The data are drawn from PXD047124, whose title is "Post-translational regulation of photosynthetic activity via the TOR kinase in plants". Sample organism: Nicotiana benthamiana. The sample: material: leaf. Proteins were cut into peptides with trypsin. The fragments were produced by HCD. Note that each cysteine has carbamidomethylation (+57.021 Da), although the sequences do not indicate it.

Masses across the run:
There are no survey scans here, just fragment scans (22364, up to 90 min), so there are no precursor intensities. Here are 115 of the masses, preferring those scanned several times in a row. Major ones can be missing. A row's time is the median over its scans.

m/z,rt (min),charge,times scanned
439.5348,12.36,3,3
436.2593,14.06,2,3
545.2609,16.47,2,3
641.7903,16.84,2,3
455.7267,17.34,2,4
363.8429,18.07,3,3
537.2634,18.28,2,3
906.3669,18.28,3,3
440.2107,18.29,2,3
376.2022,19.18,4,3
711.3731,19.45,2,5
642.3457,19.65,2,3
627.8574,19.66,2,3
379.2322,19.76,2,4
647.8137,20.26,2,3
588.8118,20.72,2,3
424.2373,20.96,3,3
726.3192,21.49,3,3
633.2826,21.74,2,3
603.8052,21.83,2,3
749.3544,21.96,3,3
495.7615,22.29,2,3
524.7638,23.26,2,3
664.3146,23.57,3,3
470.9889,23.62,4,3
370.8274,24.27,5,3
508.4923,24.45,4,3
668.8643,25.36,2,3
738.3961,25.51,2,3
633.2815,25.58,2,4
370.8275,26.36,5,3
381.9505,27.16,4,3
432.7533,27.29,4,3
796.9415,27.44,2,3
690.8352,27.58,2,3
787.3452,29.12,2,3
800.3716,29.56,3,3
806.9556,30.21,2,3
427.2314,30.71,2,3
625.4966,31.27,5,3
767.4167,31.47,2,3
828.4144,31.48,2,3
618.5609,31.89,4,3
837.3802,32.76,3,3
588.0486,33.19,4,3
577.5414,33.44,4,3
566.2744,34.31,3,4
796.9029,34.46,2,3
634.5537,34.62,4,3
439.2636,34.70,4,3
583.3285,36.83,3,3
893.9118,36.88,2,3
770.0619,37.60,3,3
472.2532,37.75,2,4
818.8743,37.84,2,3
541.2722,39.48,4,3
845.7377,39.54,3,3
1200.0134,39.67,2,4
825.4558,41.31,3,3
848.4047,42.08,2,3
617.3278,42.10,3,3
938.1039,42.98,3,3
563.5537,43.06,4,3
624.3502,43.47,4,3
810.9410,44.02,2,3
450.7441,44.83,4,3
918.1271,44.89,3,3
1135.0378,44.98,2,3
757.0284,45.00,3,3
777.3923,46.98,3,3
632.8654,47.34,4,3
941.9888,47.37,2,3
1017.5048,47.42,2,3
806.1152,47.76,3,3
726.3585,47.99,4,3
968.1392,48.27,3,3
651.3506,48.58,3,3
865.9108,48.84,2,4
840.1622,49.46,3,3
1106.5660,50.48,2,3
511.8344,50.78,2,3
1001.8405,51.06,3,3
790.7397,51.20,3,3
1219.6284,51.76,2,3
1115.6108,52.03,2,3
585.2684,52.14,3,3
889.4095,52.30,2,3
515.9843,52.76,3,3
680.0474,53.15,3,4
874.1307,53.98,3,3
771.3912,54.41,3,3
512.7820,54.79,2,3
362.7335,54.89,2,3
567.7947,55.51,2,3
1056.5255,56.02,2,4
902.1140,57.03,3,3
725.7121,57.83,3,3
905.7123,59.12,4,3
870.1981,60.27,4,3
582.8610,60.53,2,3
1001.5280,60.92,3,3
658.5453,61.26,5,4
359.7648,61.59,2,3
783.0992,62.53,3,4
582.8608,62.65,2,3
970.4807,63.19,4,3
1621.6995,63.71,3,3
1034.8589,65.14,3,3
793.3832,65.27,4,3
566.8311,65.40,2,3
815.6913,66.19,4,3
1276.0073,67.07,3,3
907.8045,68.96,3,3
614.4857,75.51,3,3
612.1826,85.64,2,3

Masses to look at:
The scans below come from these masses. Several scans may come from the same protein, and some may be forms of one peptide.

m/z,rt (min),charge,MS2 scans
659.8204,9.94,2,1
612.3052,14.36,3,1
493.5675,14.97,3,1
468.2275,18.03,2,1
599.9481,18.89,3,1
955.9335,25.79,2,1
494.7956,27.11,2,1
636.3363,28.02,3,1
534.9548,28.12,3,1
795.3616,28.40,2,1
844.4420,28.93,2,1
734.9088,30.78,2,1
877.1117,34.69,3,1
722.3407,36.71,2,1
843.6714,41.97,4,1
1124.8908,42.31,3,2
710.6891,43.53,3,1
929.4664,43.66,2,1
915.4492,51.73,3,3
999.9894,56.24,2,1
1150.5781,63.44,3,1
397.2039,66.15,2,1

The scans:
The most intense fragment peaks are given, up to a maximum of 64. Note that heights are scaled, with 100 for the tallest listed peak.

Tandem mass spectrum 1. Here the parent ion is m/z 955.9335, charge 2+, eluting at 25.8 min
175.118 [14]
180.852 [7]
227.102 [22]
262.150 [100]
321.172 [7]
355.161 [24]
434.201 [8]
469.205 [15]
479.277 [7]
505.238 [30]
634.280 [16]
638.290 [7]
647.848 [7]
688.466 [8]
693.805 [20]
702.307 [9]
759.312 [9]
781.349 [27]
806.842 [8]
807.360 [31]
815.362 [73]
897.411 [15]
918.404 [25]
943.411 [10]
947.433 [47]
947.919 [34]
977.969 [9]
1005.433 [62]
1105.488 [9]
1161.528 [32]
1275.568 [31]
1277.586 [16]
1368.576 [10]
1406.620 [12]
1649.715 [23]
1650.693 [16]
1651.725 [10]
Fragment matches: {"y1 +R": 175.118, "y2 +S": 262.150, "y4 +GD": 434.201, "y5 +A": 505.238, "y6 +E": 634.280, "y7 +F": 781.349, "y8 +H": 918.404, "y9 +S": 1005.433, "y11 +GV": 1161.528, "y12 +N": 1275.568, "y12²⁺": 638.290, "y13²⁺ +Q": 702.307, "y15²⁺ +PE": 815.362, "b8": 807.360, "b12": 1277.586, "b13 +E": 1406.620, "b16 +AGD": 1649.715, "y13-NH3²⁺": 693.805, "y15-NH3²⁺": 806.842, "p-NH3²⁺": 947.433, "int. PE": 227.102, "int. PEQ": 355.161, "int. PEQN": 469.205}
Potential peptides: {"[Gln->pyro-Glu]-QGLPEQNGVSHFEAGDSR": 0.99}

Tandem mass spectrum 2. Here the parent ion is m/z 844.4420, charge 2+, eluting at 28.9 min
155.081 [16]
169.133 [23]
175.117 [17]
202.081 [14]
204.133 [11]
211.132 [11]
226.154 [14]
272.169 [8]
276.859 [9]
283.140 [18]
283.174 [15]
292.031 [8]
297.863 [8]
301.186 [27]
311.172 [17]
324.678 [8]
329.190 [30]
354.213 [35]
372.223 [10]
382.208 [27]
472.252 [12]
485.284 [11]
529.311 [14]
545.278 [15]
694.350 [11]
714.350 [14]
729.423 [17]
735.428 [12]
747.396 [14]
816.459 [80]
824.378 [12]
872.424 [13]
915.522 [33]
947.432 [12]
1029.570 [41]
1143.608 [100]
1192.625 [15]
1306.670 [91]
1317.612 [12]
Fragment matches: {"y1 +R": 175.117, "y2 +P": 272.169, "y3 +G": 329.190, "y5 +TV": 529.311, "y7 +SL": 729.423, "y8 +S": 816.459, "y9 +V": 915.522, "y10 +N": 1029.570, "y11 +N": 1143.608, "y12 +Y": 1306.670, "b4": 283.140, "b5 +V": 382.208, "b6 +Y": 545.278, "b9 +NNV": 872.424, "a5": 354.213, "int. GP": 155.081, "int. GGPV": 311.172}
Potential peptides: {"AGGPVYNNVSSLTVGPR": 0.99}

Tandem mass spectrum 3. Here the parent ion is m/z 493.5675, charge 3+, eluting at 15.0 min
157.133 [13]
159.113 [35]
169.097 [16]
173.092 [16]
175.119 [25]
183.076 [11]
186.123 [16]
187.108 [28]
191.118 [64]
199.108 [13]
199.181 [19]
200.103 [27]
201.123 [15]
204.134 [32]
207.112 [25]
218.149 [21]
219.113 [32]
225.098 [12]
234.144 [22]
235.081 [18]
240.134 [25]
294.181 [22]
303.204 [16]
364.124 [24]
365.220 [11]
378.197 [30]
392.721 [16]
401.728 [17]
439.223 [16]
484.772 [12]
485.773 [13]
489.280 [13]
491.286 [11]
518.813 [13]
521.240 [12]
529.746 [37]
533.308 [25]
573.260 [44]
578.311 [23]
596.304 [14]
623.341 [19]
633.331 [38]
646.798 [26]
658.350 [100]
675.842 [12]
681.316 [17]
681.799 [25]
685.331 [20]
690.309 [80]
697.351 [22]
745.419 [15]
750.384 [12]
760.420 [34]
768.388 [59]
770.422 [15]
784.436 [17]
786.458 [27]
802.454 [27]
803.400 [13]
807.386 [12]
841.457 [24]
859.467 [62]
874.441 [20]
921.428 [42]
Fragment matches: {"y2 +SK": 234.144, "y4 +GS": 378.197, "y5 +L": 491.286, "y6 +S": 578.311, "y8 +ND": 807.386, "y9 +N": 921.428, "y10²⁺ +H": 529.746, "y11²⁺ +S": 573.260, "y12²⁺ +F": 646.798, "y13²⁺ +S": 690.309, "b2 +VS": 187.108, "y10-NH3²⁺": 521.240, "y13-H2O²⁺": 681.316, "y13-NH3²⁺": 681.799, "b2-H2O": 169.097, "a2": 159.113}
Potential peptides: {"VSFSHNNDSLGSSK": 0.99}
Likely co-fragmented peptide: KGPATPAFAK [z=2] - b2 186.123, y2 218.149, y3 365.220, y5 533.308, b8 770.422, b9 841.457, y9 859.467

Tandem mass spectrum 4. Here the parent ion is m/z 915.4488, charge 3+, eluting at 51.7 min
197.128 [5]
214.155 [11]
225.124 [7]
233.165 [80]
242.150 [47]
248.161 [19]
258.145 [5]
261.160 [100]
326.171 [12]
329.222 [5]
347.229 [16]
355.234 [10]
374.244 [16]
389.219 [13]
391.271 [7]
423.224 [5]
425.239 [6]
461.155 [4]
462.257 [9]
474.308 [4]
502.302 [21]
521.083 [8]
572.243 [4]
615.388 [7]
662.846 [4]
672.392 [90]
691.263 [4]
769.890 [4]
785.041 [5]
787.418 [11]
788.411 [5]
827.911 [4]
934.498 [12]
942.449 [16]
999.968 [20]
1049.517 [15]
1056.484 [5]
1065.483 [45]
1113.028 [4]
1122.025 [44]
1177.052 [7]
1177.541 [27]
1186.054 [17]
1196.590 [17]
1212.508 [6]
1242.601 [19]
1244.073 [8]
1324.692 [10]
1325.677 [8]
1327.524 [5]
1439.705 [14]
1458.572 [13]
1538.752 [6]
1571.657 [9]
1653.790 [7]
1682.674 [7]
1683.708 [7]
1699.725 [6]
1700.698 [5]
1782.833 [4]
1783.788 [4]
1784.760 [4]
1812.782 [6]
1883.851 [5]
Fragment matches: {"y2 +TK": 248.161, "y3 +V": 347.229, "y4 +D": 462.257, "y6 +PL": 672.392, "y7 +D": 787.418, "y9 +DF": 1049.517, "y10 +F": 1196.590, "y11²⁺ +K": 662.846, "y12 +D": 1439.705, "y13²⁺ +V": 769.890, "y14 +D": 1653.790, "y15 +E": 1782.833, "y16²⁺ +T": 942.449, "y17²⁺ +D": 999.968, "y18²⁺ +M": 1065.483, "y19²⁺ +I": 1122.025, "y20²⁺ +Q": 1186.054, "y21²⁺ +I": 1242.601, "b2 +LF": 261.160, "b3 +I": 374.244, "b4 +Q": 502.302, "b5 +I": 615.388, "y3-H2O": 329.222, "y18-H2O²⁺": 1056.484, "y19-H2O²⁺": 1113.028, "y20-H2O²⁺": 1177.052, "y20-NH3²⁺": 1177.541, "a2": 233.165, "a4": 474.308, "int. IQ-CO": 214.155, "int. IQ": 242.150, "int. DPL": 326.171, "int. IQI": 355.234, "int. FIQ": 389.219, "int. PLDV": 425.239, "int. DTED": 461.155}
Potential peptides: {"LFIQIMDTEDVDKFDFDPLDVTK": 0.99}

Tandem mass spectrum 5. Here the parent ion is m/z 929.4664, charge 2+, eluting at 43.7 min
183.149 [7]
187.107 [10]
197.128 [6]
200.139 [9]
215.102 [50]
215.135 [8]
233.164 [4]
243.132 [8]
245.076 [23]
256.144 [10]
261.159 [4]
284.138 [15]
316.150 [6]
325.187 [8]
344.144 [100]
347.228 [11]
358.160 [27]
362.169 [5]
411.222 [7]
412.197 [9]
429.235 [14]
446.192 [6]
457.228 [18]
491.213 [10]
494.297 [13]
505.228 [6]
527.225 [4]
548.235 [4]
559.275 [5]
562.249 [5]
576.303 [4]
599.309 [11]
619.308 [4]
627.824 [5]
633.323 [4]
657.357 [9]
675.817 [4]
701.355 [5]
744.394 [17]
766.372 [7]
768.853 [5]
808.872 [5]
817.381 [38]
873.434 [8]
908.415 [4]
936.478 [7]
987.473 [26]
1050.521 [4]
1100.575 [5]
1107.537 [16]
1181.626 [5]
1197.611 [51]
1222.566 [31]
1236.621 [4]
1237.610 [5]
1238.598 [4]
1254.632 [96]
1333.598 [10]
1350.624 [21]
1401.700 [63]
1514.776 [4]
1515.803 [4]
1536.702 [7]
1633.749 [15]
Fragment matches: {"y3 +SIK": 347.228, "y4 +F": 494.297, "y5 +Y": 657.357, "y6 +S": 744.394, "y7 +E": 873.434, "y8 +N": 987.473, "y10 +PI": 1197.611, "y10²⁺": 599.309, "y11 +G": 1254.632, "y11²⁺": 627.824, "y12 +F": 1401.700, "y12²⁺": 701.355, "y13 +I": 1514.776, "b2 +VD": 215.102, "b3 +E": 344.144, "b4 +I": 457.228, "y11-H2O": 1236.621, "y11-NH3": 1237.610, "y11-NH3²⁺": 619.308, "a2": 187.107, "a3": 316.150, "a4": 429.235, "int. IF-CO": 233.164, "int. EI": 243.132, "int. DE": 245.076, "int. IF": 261.159, "int. PIN": 325.187, "int. DEI": 358.160, "int. DEIF": 505.228}
Potential peptides: {"VDEIFGPINESYFSIK": 0.99}

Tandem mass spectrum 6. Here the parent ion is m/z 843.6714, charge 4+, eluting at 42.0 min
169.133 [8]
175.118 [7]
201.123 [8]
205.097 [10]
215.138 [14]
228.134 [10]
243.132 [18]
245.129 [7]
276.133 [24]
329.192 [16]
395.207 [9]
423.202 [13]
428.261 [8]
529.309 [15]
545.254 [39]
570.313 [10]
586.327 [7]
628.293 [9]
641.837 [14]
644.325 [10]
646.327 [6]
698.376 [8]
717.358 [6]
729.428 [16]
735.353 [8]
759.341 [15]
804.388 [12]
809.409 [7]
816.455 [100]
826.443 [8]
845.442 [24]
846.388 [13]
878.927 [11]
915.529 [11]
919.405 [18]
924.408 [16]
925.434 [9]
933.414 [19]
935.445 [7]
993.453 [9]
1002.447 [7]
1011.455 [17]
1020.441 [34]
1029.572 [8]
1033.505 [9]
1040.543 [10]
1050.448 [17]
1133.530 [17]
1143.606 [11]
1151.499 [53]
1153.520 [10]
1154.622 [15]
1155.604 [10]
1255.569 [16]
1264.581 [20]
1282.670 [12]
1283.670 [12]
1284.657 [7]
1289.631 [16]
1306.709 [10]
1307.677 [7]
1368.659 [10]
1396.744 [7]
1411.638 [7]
Relative to scan 2, this peptide measures about 1683.79 Da heavier. The peaks in common include scan 2's y1, y3, y5, y7, y8, y9, y10 and y11.
Fragment matches: {"y1 +R": 175.118, "y3 +GP": 329.192, "y4 +V": 428.261, "y5 +T": 529.309, "y7 +SL": 729.428, "y8 +S": 816.455, "y9 +V": 915.529, "y10 +N": 1029.572, "y11 +N": 1143.606, "b6": 646.327, "b7 +Y": 809.409, "b8 +D": 924.408, "b9 +S": 1011.455, "b11 +PF": 1255.569, "b11²⁺": 628.293, "b12 +L": 1368.659, "b13²⁺ +T": 735.353, "b18²⁺": 935.445, "b20²⁺ +PV": 1033.505, "y12-NH3": 1289.631, "b9-H2O": 993.453}
Potential peptides: {"FRPSSAYDSPFLTTNAGGPVYNNVSSLTVGPR": 0.99}

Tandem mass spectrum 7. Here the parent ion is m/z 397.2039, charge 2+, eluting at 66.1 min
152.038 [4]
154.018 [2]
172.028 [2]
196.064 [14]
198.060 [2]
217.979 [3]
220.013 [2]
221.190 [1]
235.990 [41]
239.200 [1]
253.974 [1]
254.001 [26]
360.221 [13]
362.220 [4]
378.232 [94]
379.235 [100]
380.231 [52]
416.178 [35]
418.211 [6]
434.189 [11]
Fragment matches: -
Potential peptides: no peptide assigned

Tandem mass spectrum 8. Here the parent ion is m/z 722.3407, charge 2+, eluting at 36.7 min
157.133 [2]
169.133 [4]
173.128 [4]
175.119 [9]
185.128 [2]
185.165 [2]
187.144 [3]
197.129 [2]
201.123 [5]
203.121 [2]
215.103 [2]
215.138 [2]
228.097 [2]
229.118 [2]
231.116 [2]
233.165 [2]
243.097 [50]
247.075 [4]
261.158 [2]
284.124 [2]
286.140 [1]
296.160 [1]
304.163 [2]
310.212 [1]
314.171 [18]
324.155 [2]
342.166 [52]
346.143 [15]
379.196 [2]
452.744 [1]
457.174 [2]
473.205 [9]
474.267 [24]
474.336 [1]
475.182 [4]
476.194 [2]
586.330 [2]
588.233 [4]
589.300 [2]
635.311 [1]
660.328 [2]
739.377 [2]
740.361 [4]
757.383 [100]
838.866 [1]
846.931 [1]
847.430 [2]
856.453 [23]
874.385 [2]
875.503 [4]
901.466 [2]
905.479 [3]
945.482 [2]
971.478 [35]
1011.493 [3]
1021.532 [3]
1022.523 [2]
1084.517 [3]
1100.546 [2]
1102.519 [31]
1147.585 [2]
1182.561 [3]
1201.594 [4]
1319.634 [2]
Fragment matches: {"y1 +R": 175.119, "y2 +E": 304.163, "y4 +GL": 474.267, "y5 +D": 589.300, "y6 +A": 660.328, "y7 +P": 757.383, "y7²⁺": 379.196, "y8 +V": 856.453, "y9 +D": 971.478, "y10 +M": 1102.519, "y11 +V": 1201.594, "b2 +[Acetyl]-AE": 243.097, "b3 +V": 342.166, "b4 +M": 473.205, "b5 +D": 588.233, "y7-H2O": 739.377, "y7-NH3": 740.361, "y10-H2O": 1084.517, "b3-H2O": 324.155, "a2": 215.103, "a3": 314.171, "int. VP-CO": 169.133, "int. VP": 197.129, "int. EV-CO": 201.123, "int. VM-CO": 203.121, "int. EV": 229.118, "int. VM": 231.116, "int. MD": 247.075, "int. PAD": 284.124, "int. DGL": 286.140, "int. VMD": 346.143, "int. EVMD": 475.182}
Potential peptides: {"[Acetyl]-AEVMDVPADGLER": 0.99}

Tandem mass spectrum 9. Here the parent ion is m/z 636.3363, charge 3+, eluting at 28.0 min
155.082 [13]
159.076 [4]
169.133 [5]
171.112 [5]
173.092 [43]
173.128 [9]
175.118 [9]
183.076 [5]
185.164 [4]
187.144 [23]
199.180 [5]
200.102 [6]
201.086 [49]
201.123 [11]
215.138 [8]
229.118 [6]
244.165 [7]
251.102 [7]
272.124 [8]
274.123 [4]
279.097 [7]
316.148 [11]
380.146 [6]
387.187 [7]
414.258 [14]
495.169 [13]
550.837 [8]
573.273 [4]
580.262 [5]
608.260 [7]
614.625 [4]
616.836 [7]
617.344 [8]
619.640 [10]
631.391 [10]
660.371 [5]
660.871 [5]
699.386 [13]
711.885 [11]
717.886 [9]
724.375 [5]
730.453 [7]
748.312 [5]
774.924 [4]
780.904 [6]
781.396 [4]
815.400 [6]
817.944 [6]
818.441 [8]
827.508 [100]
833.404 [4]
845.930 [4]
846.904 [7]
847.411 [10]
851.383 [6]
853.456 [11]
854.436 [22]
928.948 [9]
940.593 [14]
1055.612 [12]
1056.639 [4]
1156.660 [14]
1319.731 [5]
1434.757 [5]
Fragment matches: {"y5": 631.391, "y6 +V": 730.453, "y7 +P": 827.508, "y7²⁺": 414.258, "y8 +I": 940.593, "y9 +D": 1055.612, "y10 +T": 1156.660, "y11 +Y": 1319.731, "y11²⁺": 660.371, "y12 +D": 1434.757, "y12²⁺": 717.886, "y14²⁺ +SL": 817.944, "y15²⁺ +A": 853.456, "b2 +AE": 201.086, "b3 +A": 272.124, "b8": 851.383, "b2-H2O": 183.076, "a2": 173.092, "int. AS": 159.076, "int. SL-CO": 173.128, "int. SL": 201.123, "int. LD": 229.118, "int. DY-CO": 251.102, "int. DY": 279.097, "int. SLD": 316.148, "int. DYT": 380.146, "int. ASLD": 387.187, "int. DYTD": 495.169, "y11²⁺ iso1": 660.871, "y14²⁺ iso1": 818.441}
Potential peptides: {"AEASLDYTDIPVSQIRK isolated at M+1": 0.99}

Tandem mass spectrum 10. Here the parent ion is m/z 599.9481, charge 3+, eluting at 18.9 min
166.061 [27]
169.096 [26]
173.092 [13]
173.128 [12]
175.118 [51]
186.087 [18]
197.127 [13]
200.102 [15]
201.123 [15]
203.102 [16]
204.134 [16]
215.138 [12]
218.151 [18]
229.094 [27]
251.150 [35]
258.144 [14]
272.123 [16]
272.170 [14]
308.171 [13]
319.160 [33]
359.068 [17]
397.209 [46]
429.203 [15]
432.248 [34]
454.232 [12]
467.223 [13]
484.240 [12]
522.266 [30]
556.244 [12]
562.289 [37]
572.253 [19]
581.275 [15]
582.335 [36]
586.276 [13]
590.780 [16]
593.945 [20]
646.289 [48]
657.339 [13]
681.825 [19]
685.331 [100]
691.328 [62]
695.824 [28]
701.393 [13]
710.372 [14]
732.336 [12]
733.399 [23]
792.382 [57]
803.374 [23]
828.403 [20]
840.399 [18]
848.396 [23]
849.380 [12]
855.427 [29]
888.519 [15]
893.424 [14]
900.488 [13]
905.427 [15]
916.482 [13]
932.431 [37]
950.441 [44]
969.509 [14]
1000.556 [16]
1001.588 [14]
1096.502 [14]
Fragment matches: {"y2 +AK": 218.151, "y5 +TNE": 562.289, "y6 +E": 691.328, "y7 +T": 792.382, "y8 +T": 893.424, "y9 +G": 950.441, "b2 +IH": 251.150, "b3 +G": 308.171, "b5 +VD": 522.266, "b6 +Y": 685.331, "b7 +Y": 848.396, "b8 +G": 905.427, "y2-NH3": 201.123, "y9-H2O": 932.431, "a6": 657.339, "p-H2O³⁺": 593.945, "int. GVD": 272.123}
Potential peptides: {"IHGVDYYGTTETNEAK": 0.99}

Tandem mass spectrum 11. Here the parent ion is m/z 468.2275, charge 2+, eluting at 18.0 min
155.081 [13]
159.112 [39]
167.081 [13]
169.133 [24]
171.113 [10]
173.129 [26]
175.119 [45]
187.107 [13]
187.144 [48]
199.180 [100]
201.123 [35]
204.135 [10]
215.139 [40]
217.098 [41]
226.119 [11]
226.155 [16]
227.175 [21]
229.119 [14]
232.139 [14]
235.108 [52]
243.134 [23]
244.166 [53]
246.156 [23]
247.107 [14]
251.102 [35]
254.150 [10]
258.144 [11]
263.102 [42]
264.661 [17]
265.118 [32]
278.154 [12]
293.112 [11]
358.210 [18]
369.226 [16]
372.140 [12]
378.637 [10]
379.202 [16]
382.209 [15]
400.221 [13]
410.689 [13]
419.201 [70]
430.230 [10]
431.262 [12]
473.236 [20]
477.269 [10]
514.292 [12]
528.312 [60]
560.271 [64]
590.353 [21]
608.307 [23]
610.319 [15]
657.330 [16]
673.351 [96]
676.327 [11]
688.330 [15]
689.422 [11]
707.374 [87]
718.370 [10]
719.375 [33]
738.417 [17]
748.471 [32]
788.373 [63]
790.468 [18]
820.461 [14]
Fragment matches: {"y2 +PK": 244.166, "y3 +N": 358.210, "y4 +D": 473.236, "y5 +S": 560.271, "y6 +L": 673.351, "y7 +D": 788.373, "b2 +FD": 263.102, "y2-H2O": 226.155, "a2": 235.108}
Potential peptides: {"FDLSDNPK": 0.99}

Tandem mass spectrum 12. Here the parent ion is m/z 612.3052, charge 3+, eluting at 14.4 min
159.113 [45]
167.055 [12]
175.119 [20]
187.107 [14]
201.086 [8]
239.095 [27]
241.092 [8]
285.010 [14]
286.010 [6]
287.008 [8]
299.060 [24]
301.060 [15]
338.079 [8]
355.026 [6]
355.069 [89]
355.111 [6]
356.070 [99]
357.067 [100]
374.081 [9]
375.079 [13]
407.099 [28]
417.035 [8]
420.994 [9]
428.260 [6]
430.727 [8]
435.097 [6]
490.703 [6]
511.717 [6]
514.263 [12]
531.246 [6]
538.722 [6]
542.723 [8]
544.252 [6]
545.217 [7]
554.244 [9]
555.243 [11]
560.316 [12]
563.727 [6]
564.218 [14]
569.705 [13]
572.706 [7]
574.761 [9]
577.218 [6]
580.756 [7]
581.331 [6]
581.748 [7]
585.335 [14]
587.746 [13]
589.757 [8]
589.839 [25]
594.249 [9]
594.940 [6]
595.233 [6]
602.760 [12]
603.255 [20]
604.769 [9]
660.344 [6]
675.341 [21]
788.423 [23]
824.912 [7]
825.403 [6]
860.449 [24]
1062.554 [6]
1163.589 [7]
Fragment matches: {"y8": 860.449, "y8²⁺": 430.727, "y10 +TT": 1062.554, "y11 +T": 1163.589, "y15²⁺": 824.912, "b2 +SV": 187.107, "a2": 159.113}
Potential peptides: {"SVENIETTTPNSDATKK": 0.90}

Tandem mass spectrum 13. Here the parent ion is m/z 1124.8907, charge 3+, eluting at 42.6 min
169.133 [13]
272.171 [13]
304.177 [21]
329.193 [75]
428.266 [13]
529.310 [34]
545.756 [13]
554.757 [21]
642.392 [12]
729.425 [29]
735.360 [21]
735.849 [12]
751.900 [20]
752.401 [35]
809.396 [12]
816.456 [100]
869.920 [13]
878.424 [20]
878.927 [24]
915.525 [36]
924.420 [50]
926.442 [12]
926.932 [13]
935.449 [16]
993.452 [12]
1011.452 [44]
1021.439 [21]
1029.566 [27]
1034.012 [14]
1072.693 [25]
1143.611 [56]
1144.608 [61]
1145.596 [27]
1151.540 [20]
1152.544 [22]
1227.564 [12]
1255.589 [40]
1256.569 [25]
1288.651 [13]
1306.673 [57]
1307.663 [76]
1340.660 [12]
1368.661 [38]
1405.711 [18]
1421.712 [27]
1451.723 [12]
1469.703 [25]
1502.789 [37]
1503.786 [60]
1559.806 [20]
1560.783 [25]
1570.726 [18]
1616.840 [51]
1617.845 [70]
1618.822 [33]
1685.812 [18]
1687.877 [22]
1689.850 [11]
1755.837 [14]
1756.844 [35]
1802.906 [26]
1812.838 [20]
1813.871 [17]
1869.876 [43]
Fragment matches: {"y2 +PR": 272.171, "y3 +G": 329.193, "y4 +V": 428.266, "y5 +T": 529.310, "y6 +L": 642.392, "y7 +S": 729.425, "y8 +S": 816.456, "y9 +V": 915.525, "y10 +N": 1029.566, "y11 +N": 1143.611, "y12 +Y": 1306.673, "y14 +PV": 1502.789, "y14²⁺": 751.900, "y15 +G": 1559.806, "y16 +G": 1616.840, "y17 +A": 1687.877, "b2 +FR": 304.177, "b7": 809.396, "b8 +D": 924.420, "b9 +S": 1011.452, "b10²⁺ +P": 554.757, "b11 +F": 1255.589, "b12 +L": 1368.661, "b13 +T": 1469.703, "b13²⁺": 735.360, "b16 +TNA": 1755.837, "b16²⁺": 878.424, "b17 +G": 1812.838, "b18 +G": 1869.876, "b18²⁺": 935.449, "y12-H2O": 1288.651, "b9-H2O": 993.452, "b10-H2O²⁺": 545.756, "b18-H2O²⁺": 926.442, "b18-NH3²⁺": 926.932, "a12": 1340.660, "y14²⁺ iso1": 752.401, "b16²⁺ iso1": 878.927, "y11 iso1": 1144.608, "y14 iso1": 1503.786, "y16 iso1": 1617.845, "b16 iso1": 1756.844}
Potential peptides: {"FRPSSAYDSPFLTTNAGGPVYNNVSSLTVGPR isolated at M+1": 0.85}

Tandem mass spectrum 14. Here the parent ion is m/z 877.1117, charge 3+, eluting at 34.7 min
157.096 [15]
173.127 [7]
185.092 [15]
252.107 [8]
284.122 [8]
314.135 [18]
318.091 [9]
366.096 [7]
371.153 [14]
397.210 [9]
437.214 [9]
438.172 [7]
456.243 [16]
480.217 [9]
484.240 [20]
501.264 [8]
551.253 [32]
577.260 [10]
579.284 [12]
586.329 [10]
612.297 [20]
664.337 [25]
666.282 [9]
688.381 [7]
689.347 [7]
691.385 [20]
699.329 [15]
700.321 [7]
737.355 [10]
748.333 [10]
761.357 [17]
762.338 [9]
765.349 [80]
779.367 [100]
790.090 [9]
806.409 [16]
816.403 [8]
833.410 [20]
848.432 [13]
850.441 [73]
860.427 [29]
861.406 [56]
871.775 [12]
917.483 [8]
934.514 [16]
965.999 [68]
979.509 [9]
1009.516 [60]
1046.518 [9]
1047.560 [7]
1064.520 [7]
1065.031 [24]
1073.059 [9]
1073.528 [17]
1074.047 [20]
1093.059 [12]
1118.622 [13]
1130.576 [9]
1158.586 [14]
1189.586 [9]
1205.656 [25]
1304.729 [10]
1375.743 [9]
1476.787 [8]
Fragment matches: {"y6": 691.385, "y7 +D": 806.409, "y8 +K": 934.514, "y10 +AL": 1118.622, "y11 +S": 1205.656, "y12 +V": 1304.729, "y13 +A": 1375.743, "y13²⁺": 688.381, "y17²⁺": 917.483, "y18²⁺ +P": 965.999, "y19²⁺ +S": 1009.516, "y20²⁺ +Q": 1073.528, "y22²⁺ +GL": 1158.586, "b2 +SP": 185.092, "b3 +E": 314.135, "b4 +G": 371.153, "b5 +L": 484.240, "b6 +Q": 612.297, "b7 +S": 699.329, "y20-NH3²⁺": 1065.031, "b8-NH3": 779.367, "a2": 157.096, "a5": 456.243, "int. PEG": 284.122, "int. PEGL": 397.210}
Potential peptides: {"SPEGLQSPNNETAVSALKDGFLAQR": 0.99}

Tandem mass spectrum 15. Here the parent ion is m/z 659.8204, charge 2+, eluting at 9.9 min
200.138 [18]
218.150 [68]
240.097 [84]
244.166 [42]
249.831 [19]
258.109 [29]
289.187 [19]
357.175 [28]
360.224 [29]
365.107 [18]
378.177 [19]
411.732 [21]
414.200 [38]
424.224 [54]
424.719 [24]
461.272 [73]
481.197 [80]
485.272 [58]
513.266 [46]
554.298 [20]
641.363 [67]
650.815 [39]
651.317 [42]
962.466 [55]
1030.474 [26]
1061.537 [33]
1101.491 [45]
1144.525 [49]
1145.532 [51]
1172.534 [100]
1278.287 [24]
Fragment matches: {"y2 +AK": 218.150, "y3 +A": 289.187, "y8²⁺": 424.224, "y9 +D": 962.466, "y10 +V": 1061.537, "b2 +[Acetyl]-SQ": 258.109, "b3 +V": 357.175, "b10": 1101.491, "b11 +A": 1172.534, "y2-H2O": 200.138, "b2-H2O": 240.097, "p-H2O²⁺": 650.815, "p-NH3²⁺": 651.317}
Potential peptides: {"[Acetyl]-SQVDNRNSSAAK": 0.99}

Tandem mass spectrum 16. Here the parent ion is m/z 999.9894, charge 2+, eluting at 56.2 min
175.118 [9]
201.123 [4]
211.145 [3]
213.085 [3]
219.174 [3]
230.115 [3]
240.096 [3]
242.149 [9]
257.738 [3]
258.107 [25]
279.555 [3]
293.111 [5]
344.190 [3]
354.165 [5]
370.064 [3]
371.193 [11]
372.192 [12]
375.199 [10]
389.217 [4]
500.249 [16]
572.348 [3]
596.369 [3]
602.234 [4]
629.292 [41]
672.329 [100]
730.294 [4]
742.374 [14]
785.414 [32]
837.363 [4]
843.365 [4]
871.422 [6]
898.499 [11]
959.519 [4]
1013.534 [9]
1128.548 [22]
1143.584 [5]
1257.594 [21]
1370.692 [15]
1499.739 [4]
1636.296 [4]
Fragment matches: {"y1 +R": 175.118, "y3 +AE": 375.199, "y6 +PAE": 672.329, "y7 +L": 785.414, "y8 +I": 898.499, "y9 +D": 1013.534, "y10 +D": 1128.548, "y11 +E": 1257.594, "y12 +L": 1370.692, "y13 +E": 1499.739, "b3 +[Gln->pyro-Glu]-QFI": 372.192, "b4 +Q": 500.249, "b5 +E": 629.292, "b6 +L": 742.374, "b7 +E": 871.422, "int. LP": 211.145, "int. QE-CO": 230.115, "int. QE-H2O": 240.096, "int. IQ": 242.149, "int. QE": 258.107, "int. IQE": 371.193, "int. FIQ": 389.217}
Potential peptides: {"[Gln->pyro-Glu]-QFIQELEDDILPAEAER": 0.99}

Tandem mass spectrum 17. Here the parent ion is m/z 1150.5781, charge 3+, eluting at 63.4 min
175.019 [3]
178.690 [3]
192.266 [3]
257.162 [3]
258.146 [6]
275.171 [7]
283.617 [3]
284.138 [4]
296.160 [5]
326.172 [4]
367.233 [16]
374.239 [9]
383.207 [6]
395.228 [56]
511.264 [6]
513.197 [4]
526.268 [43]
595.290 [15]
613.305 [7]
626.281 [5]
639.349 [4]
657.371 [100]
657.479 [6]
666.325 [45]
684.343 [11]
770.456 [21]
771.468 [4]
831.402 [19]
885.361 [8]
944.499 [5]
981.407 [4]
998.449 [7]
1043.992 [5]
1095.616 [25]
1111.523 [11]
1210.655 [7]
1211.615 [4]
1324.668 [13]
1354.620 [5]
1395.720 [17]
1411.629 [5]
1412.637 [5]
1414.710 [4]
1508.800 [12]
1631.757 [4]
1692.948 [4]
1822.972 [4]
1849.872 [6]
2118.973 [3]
Fragment matches: {"y2 +QK": 275.171, "y3 +V": 374.239, "y5 +PW": 657.371, "y6 +L": 770.456, "y9 +PEV": 1095.616, "y10 +D": 1210.655, "y11 +N": 1324.668, "y12 +A": 1395.720, "y13 +L": 1508.800, "y15 +AL": 1692.948, "b3 +[Gln->pyro-Glu]-QLA": 296.160, "b4 +V": 395.228, "b5 +M": 526.268, "b6 +S": 613.305, "b7 +A": 684.343, "b8 +F": 831.402, "b9 +I": 944.499, "y2-H2O": 257.162, "y2-NH3": 258.146, "b6-H2O": 595.290, "b7-H2O": 666.325, "a4": 367.233, "int. PW": 284.138, "int. PEV": 326.172, "int. PWV": 383.207, "int. PWVQ": 511.264}
Potential peptides: {"[Gln->pyro-Glu]-QLAVMSAFIGPDQDATEALLANDPEVLPWVQK": 0.99}

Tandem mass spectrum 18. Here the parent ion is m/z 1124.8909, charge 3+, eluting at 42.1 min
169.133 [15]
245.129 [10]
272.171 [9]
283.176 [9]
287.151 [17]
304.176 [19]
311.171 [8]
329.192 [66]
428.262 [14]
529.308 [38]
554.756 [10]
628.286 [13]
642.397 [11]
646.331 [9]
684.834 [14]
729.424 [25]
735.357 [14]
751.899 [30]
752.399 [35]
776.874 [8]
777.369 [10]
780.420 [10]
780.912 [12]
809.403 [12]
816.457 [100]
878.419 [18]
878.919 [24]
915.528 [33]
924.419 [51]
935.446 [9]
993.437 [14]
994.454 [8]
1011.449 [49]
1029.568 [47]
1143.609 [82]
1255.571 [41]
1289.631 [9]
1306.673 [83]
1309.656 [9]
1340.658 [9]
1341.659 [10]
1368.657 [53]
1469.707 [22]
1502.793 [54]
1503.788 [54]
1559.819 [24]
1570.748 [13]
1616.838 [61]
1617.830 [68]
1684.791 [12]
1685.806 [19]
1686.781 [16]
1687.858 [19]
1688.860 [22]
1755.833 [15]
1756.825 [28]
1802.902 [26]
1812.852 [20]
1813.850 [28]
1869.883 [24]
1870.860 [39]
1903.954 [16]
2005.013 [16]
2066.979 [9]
Fragment matches: {"y2 +PR": 272.171, "y3 +G": 329.192, "y4 +V": 428.262, "y5 +T": 529.308, "y6 +L": 642.397, "y7 +S": 729.424, "y8 +S": 816.457, "y9 +V": 915.528, "y10 +N": 1029.568, "y11 +N": 1143.609, "y12 +Y": 1306.673, "y14 +PV": 1502.793, "y14²⁺": 751.899, "y15 +G": 1559.819, "y16 +G": 1616.838, "b2 +FR": 304.176, "b6": 646.331, "b8 +YD": 924.419, "b9 +S": 1011.449, "b10²⁺ +P": 554.756, "b11 +F": 1255.571, "b11²⁺": 628.286, "b12 +L": 1368.657, "b12²⁺": 684.834, "b13 +T": 1469.707, "b13²⁺": 735.357, "b14 +T": 1570.748, "b15 +N": 1684.791, "b16 +A": 1755.833, "b16²⁺": 878.419, "b17 +G": 1812.852, "b18 +G": 1869.883, "b18²⁺": 935.446, "b2-NH3": 287.151, "b9-H2O": 993.437, "b14-H2O²⁺": 776.874, "b14-NH3²⁺": 777.369, "a12": 1340.658, "int. PF": 245.129, "int. GGPV": 311.171, "y14²⁺ iso1": 752.399, "b16²⁺ iso1": 878.919, "a12 iso1": 1341.659, "y14 iso1": 1503.788, "y16 iso1": 1617.830, "b15 iso1": 1685.806, "b16 iso1": 1756.825, "b17 iso1": 1813.850}
Potential peptides: {"FRPSSAYDSPFLTTNAGGPVYNNVSSLTVGPR isolated at M+1": 0.70, "FRPSSAYDSPFLTTN[Deamidated]AGGPVYNNVSSLTVGPR": 0.05}

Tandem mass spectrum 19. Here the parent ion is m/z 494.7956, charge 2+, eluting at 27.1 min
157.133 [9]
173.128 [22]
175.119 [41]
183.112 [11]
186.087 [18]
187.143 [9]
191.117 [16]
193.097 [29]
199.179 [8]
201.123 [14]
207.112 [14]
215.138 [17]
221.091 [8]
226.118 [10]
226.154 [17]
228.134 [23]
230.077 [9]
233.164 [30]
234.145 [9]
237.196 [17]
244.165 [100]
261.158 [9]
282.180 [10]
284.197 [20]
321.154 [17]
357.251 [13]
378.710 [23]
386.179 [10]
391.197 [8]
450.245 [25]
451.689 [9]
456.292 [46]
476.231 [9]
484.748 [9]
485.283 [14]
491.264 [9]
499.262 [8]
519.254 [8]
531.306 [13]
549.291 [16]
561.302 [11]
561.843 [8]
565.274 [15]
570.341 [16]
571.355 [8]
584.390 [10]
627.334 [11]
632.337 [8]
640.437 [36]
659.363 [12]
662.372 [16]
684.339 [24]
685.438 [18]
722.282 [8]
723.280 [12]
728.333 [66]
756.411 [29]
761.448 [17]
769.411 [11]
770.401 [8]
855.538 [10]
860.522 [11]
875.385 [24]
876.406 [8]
Fragment matches: {"y2 +PK": 244.165, "y3 +I": 357.251, "y6 +GLI": 640.437, "y8 +GY": 860.522, "b3 +AGG": 186.087, "b6 +YGL": 519.254, "b7 +I": 632.337, "y2-H2O": 226.154}
Potential peptides: {"AGGYGLIIPK": 0.99}

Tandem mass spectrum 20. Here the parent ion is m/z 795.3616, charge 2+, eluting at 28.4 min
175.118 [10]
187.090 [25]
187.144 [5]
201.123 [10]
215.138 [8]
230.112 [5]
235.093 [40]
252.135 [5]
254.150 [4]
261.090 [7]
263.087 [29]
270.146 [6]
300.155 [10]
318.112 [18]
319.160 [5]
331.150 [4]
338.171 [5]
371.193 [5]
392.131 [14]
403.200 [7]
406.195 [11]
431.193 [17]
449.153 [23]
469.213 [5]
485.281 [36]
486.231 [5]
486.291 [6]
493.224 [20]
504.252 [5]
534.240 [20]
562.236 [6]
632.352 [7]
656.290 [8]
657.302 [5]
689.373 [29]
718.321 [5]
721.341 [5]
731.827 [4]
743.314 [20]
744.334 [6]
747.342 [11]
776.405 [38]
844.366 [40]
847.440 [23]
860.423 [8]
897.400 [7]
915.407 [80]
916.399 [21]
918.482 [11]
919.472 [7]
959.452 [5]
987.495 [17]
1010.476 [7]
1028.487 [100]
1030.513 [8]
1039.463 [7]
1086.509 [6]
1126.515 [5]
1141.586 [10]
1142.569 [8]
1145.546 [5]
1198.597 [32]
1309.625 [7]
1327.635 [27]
Fragment matches: {"y3 +GDK": 319.160, "y4 +S": 406.195, "y5 +S": 493.224, "y6 +Y": 656.290, "y7 +S": 743.314, "y8 +T": 844.366, "y9 +A": 915.407, "y10 +I": 1028.487, "y11 +I": 1141.586, "y12 +G": 1198.597, "y13 +E": 1327.635, "b2 +MM": 263.087, "b3 +E": 392.131, "b4 +G": 449.153, "b5 +I": 562.236, "y9-H2O": 897.400, "y10-H2O": 1010.476, "y13-H2O": 1309.625, "b6-H2O": 657.302, "a2": 235.093, "a5": 534.240, "int. ME": 261.090, "int. EGI": 300.155, "int. MEG": 318.112, "int. MEGI": 431.193}
Potential peptides: {"MMEGIIATSYSSGDK": 0.99}

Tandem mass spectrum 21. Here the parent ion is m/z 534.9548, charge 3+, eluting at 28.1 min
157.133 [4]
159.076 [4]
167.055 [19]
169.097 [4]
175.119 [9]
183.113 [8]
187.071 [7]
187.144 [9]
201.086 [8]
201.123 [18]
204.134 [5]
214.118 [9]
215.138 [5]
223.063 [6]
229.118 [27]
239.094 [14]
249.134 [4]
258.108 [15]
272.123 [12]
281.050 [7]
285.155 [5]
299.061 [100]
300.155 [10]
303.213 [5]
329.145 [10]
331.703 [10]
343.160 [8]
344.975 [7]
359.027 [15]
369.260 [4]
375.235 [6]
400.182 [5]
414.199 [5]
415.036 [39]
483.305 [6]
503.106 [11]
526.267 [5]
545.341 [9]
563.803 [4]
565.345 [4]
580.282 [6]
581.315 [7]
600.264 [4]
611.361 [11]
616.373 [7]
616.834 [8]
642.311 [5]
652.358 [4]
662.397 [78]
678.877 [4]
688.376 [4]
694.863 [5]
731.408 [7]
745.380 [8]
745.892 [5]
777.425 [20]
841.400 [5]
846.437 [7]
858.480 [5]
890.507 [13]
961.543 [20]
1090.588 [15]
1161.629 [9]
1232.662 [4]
Fragment matches: {"y2 +RK": 303.213, "y4 +YV": 565.345, "y5 +P": 662.397, "y5²⁺": 331.703, "y6 +D": 777.425, "y7 +L": 890.507, "y8 +A": 961.543, "y9 +E": 1090.588, "y10 +A": 1161.629, "y10²⁺": 581.315, "y11 +A": 1232.662, "y11²⁺": 616.834, "y12²⁺ +A": 652.358, "y14²⁺ +DA": 745.380, "b2 +ID": 229.118, "b3 +A": 300.155, "b7": 642.311, "a2": 201.123, "int. AAA": 214.118, "int. DAA": 258.108, "int. AAE": 272.123, "int. AAAA": 285.155, "int. DAAA": 329.145, "int. AAAE": 343.160}
Potential peptides: {"IDAAAAEALDPYVRK": 0.99}

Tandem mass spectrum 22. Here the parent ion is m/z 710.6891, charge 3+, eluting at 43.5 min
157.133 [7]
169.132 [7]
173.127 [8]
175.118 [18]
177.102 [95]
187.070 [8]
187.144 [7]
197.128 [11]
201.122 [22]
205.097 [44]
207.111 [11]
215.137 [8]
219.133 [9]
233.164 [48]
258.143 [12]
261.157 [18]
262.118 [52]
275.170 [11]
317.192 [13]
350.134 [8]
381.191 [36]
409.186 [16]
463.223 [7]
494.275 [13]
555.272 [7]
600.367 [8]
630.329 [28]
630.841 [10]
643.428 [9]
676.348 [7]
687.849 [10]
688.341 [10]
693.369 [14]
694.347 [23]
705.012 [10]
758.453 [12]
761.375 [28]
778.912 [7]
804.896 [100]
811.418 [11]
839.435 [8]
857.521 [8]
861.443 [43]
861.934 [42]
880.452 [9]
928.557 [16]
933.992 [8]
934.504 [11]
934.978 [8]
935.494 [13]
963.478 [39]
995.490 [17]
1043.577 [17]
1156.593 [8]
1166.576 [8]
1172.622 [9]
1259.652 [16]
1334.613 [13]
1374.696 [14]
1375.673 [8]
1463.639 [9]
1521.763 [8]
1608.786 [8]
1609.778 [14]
Fragment matches: {"y2 +QK": 275.170, "y5 +RVL": 643.428, "y6 +D": 758.453, "y7 +V": 857.521, "y8 +A": 928.557, "y9 +D": 1043.577, "y10 +E": 1172.622, "y11 +S": 1259.652, "y11²⁺": 630.329, "y12 +D": 1374.696, "y12²⁺": 687.849, "y13 +F": 1521.763, "y13²⁺": 761.375, "y14 +S": 1608.786, "y14²⁺": 804.896, "y15²⁺ +I": 861.443, "y16²⁺ +F": 934.978, "y17²⁺ +G": 963.478, "b2 +GF": 205.097, "b3 +G": 262.118, "b4 +F": 409.186, "y2-NH3": 258.143, "a2": 177.102, "a4": 381.191, "p-NH3³⁺": 705.012, "int. IS-CO": 173.127, "int. DA": 187.070, "int. IS": 201.122, "int. FI-CO": 233.164, "int. FI": 261.157, "int. SFD": 350.134, "y14 iso1": 1609.778}
Potential peptides: {"GFGFISFDSEDAVDRVLQK": 0.99}

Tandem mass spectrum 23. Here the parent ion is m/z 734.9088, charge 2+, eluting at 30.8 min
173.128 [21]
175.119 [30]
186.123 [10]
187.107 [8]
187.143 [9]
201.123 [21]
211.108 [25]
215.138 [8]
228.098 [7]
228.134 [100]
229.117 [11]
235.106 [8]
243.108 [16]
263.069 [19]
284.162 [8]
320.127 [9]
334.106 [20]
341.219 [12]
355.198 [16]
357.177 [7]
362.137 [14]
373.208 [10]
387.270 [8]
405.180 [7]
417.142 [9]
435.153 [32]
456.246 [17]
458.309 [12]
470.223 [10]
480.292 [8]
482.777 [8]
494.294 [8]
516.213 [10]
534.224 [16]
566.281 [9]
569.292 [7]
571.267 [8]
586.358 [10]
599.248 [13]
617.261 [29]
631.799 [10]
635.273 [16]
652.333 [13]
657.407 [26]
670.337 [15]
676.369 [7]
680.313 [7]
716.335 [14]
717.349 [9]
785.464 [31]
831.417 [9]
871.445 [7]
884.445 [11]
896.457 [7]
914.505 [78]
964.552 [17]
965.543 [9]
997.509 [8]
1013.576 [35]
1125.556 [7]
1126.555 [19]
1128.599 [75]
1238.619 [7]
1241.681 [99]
Fragment matches: {"y1 +R": 175.119, "y3 +LV": 387.270, "y4 +A": 458.309, "y5 +Q": 586.358, "y6 +A": 657.407, "y7 +Q": 785.464, "y8 +E": 914.505, "y9 +V": 1013.576, "y10 +D": 1128.599, "y11 +I": 1241.681, "b2 +VQ": 228.134, "b3 +I": 341.219, "b4 +D": 456.246, "y12-H2O²⁺": 676.369, "b2-NH3": 211.108, "int. ID-CO": 201.123, "int. ID": 229.117, "int. QID": 357.177}
Potential peptides: {"VQIDVEQAQALVR": 0.99}

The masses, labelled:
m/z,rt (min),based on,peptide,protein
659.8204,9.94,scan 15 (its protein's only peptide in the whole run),[Acetyl]-SQVDNRNSSAAK,RanBP2-type zinc finger protein At1g67325 (A0A1U7VPW0) (rests on one peptide)
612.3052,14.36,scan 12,SVENIETTTPNSDATKK,Coilin isoform X1 (A0A1U7XEA1)
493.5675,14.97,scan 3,VSFSHNNDSLGSSK,Coilin isoform X1 (A0A1U7XEA1)
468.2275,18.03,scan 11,FDLSDNPK,Serrate RNA effector molecule isoform X1 (A0A1U7VB37)
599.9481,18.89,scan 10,IHGVDYYGTTETNEAK,Serrate RNA effector molecule isoform X1 (A0A1U7VB37)
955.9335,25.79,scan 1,[Gln->pyro-Glu]-QGLPEQNGVSHFEAGDSR,"a variant or close relative of Photosystem I reaction center subunit V, chloroplastic (A0A1U7WPS2)"
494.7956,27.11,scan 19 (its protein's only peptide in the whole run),AGGYGLIIPK,"Ribosome-binding factor PSRP1, chloroplastic (A0A1U7YMB8) (rests on one peptide)"
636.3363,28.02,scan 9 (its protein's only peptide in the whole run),AEASLDYTDIPVSQIRK isolated at M+1,Acetyltransferase component of pyruvate dehydrogenase complex (A0A1S3ZLY0) (rests on one peptide)
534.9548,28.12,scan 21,IDAAAAEALDPYVRK,Serrate RNA effector molecule isoform X1 (A0A1U7VB37)
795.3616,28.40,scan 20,MMEGIIATSYSSGDK,H/ACA ribonucleoprotein complex subunit (A0A1U7VCI1)
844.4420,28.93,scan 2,AGGPVYNNVSSLTVGPR,CAT-1
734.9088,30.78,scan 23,VQIDVEQAQALVR,Serrate RNA effector molecule isoform X1 (A0A1U7VB37)
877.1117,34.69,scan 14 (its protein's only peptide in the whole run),SPEGLQSPNNETAVSALKDGFLAQR,Stem-specific protein TSJT1-like (A0A1S4BNK5) (rests on one peptide)
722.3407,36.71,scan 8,[Acetyl]-AEVMDVPADGLER,Serrate RNA effector molecule isoform X1 (A0A1U7VB37)
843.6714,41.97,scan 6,FRPSSAYDSPFLTTNAGGPVYNNVSSLTVGPR,CAT-1
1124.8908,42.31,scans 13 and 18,FRPSSAYDSPFLTTNAGGPVYNNVSSLTVGPR isolated at M+1,CAT-1
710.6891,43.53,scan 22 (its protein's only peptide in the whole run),GFGFISFDSEDAVDRVLQK,Heterogeneous nuclear ribonucleoprotein 1-like (A0A1U7VBL5) (rests on one peptide)
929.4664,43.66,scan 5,VDEIFGPINESYFSIK,H/ACA ribonucleoprotein complex subunit (A0A1U7VCI1)
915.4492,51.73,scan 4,LFIQIMDTEDVDKFDFDPLDVTK,CAT-1
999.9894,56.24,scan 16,[Gln->pyro-Glu]-QFIQELEDDILPAEAER,Serrate RNA effector molecule isoform X1 (A0A1U7VB37)
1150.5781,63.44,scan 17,[Gln->pyro-Glu]-QLAVMSAFIGPDQDATEALLANDPEVLPWVQK,"Thylakoid lumenal 29 kDa protein, chloroplastic isoform X1 (A0AC58SBU1)"
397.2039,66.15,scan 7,no label,-

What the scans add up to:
- Scans 2, 4, 6 and 13: 3 peptides of Catalase isozyme 1 (CAT-1, P49319, Nicotiana tabacum). These scans cover residues 6-37 and 269-291 of its 492 residues. Scan 18 may belong here too.
- Scans 3 and 12: 2 peptides of Coilin isoform X1 (LOC104236869, A0A1U7XEA1, Nicotiana sylvestris). These scans cover residues 265-281 and 548-561 of its 822 residues.
- Scans 5 and 20: 2 peptides of H/ACA ribonucleoprotein complex subunit (LOC104217258, A0A1U7VCI1, Nicotiana sylvestris). These scans cover residues 84-114 of its 189 residues.
- Scans 8, 10, 11, 16, 21 and 23: 6 peptides of Serrate RNA effector molecule isoform X1 (LOC104214238, A0A1U7VB37, Nicotiana sylvestris). These scans cover residues 2-14, 212-228, 353-365, 426-441, 490-504 and 612-619 of its 749 residues.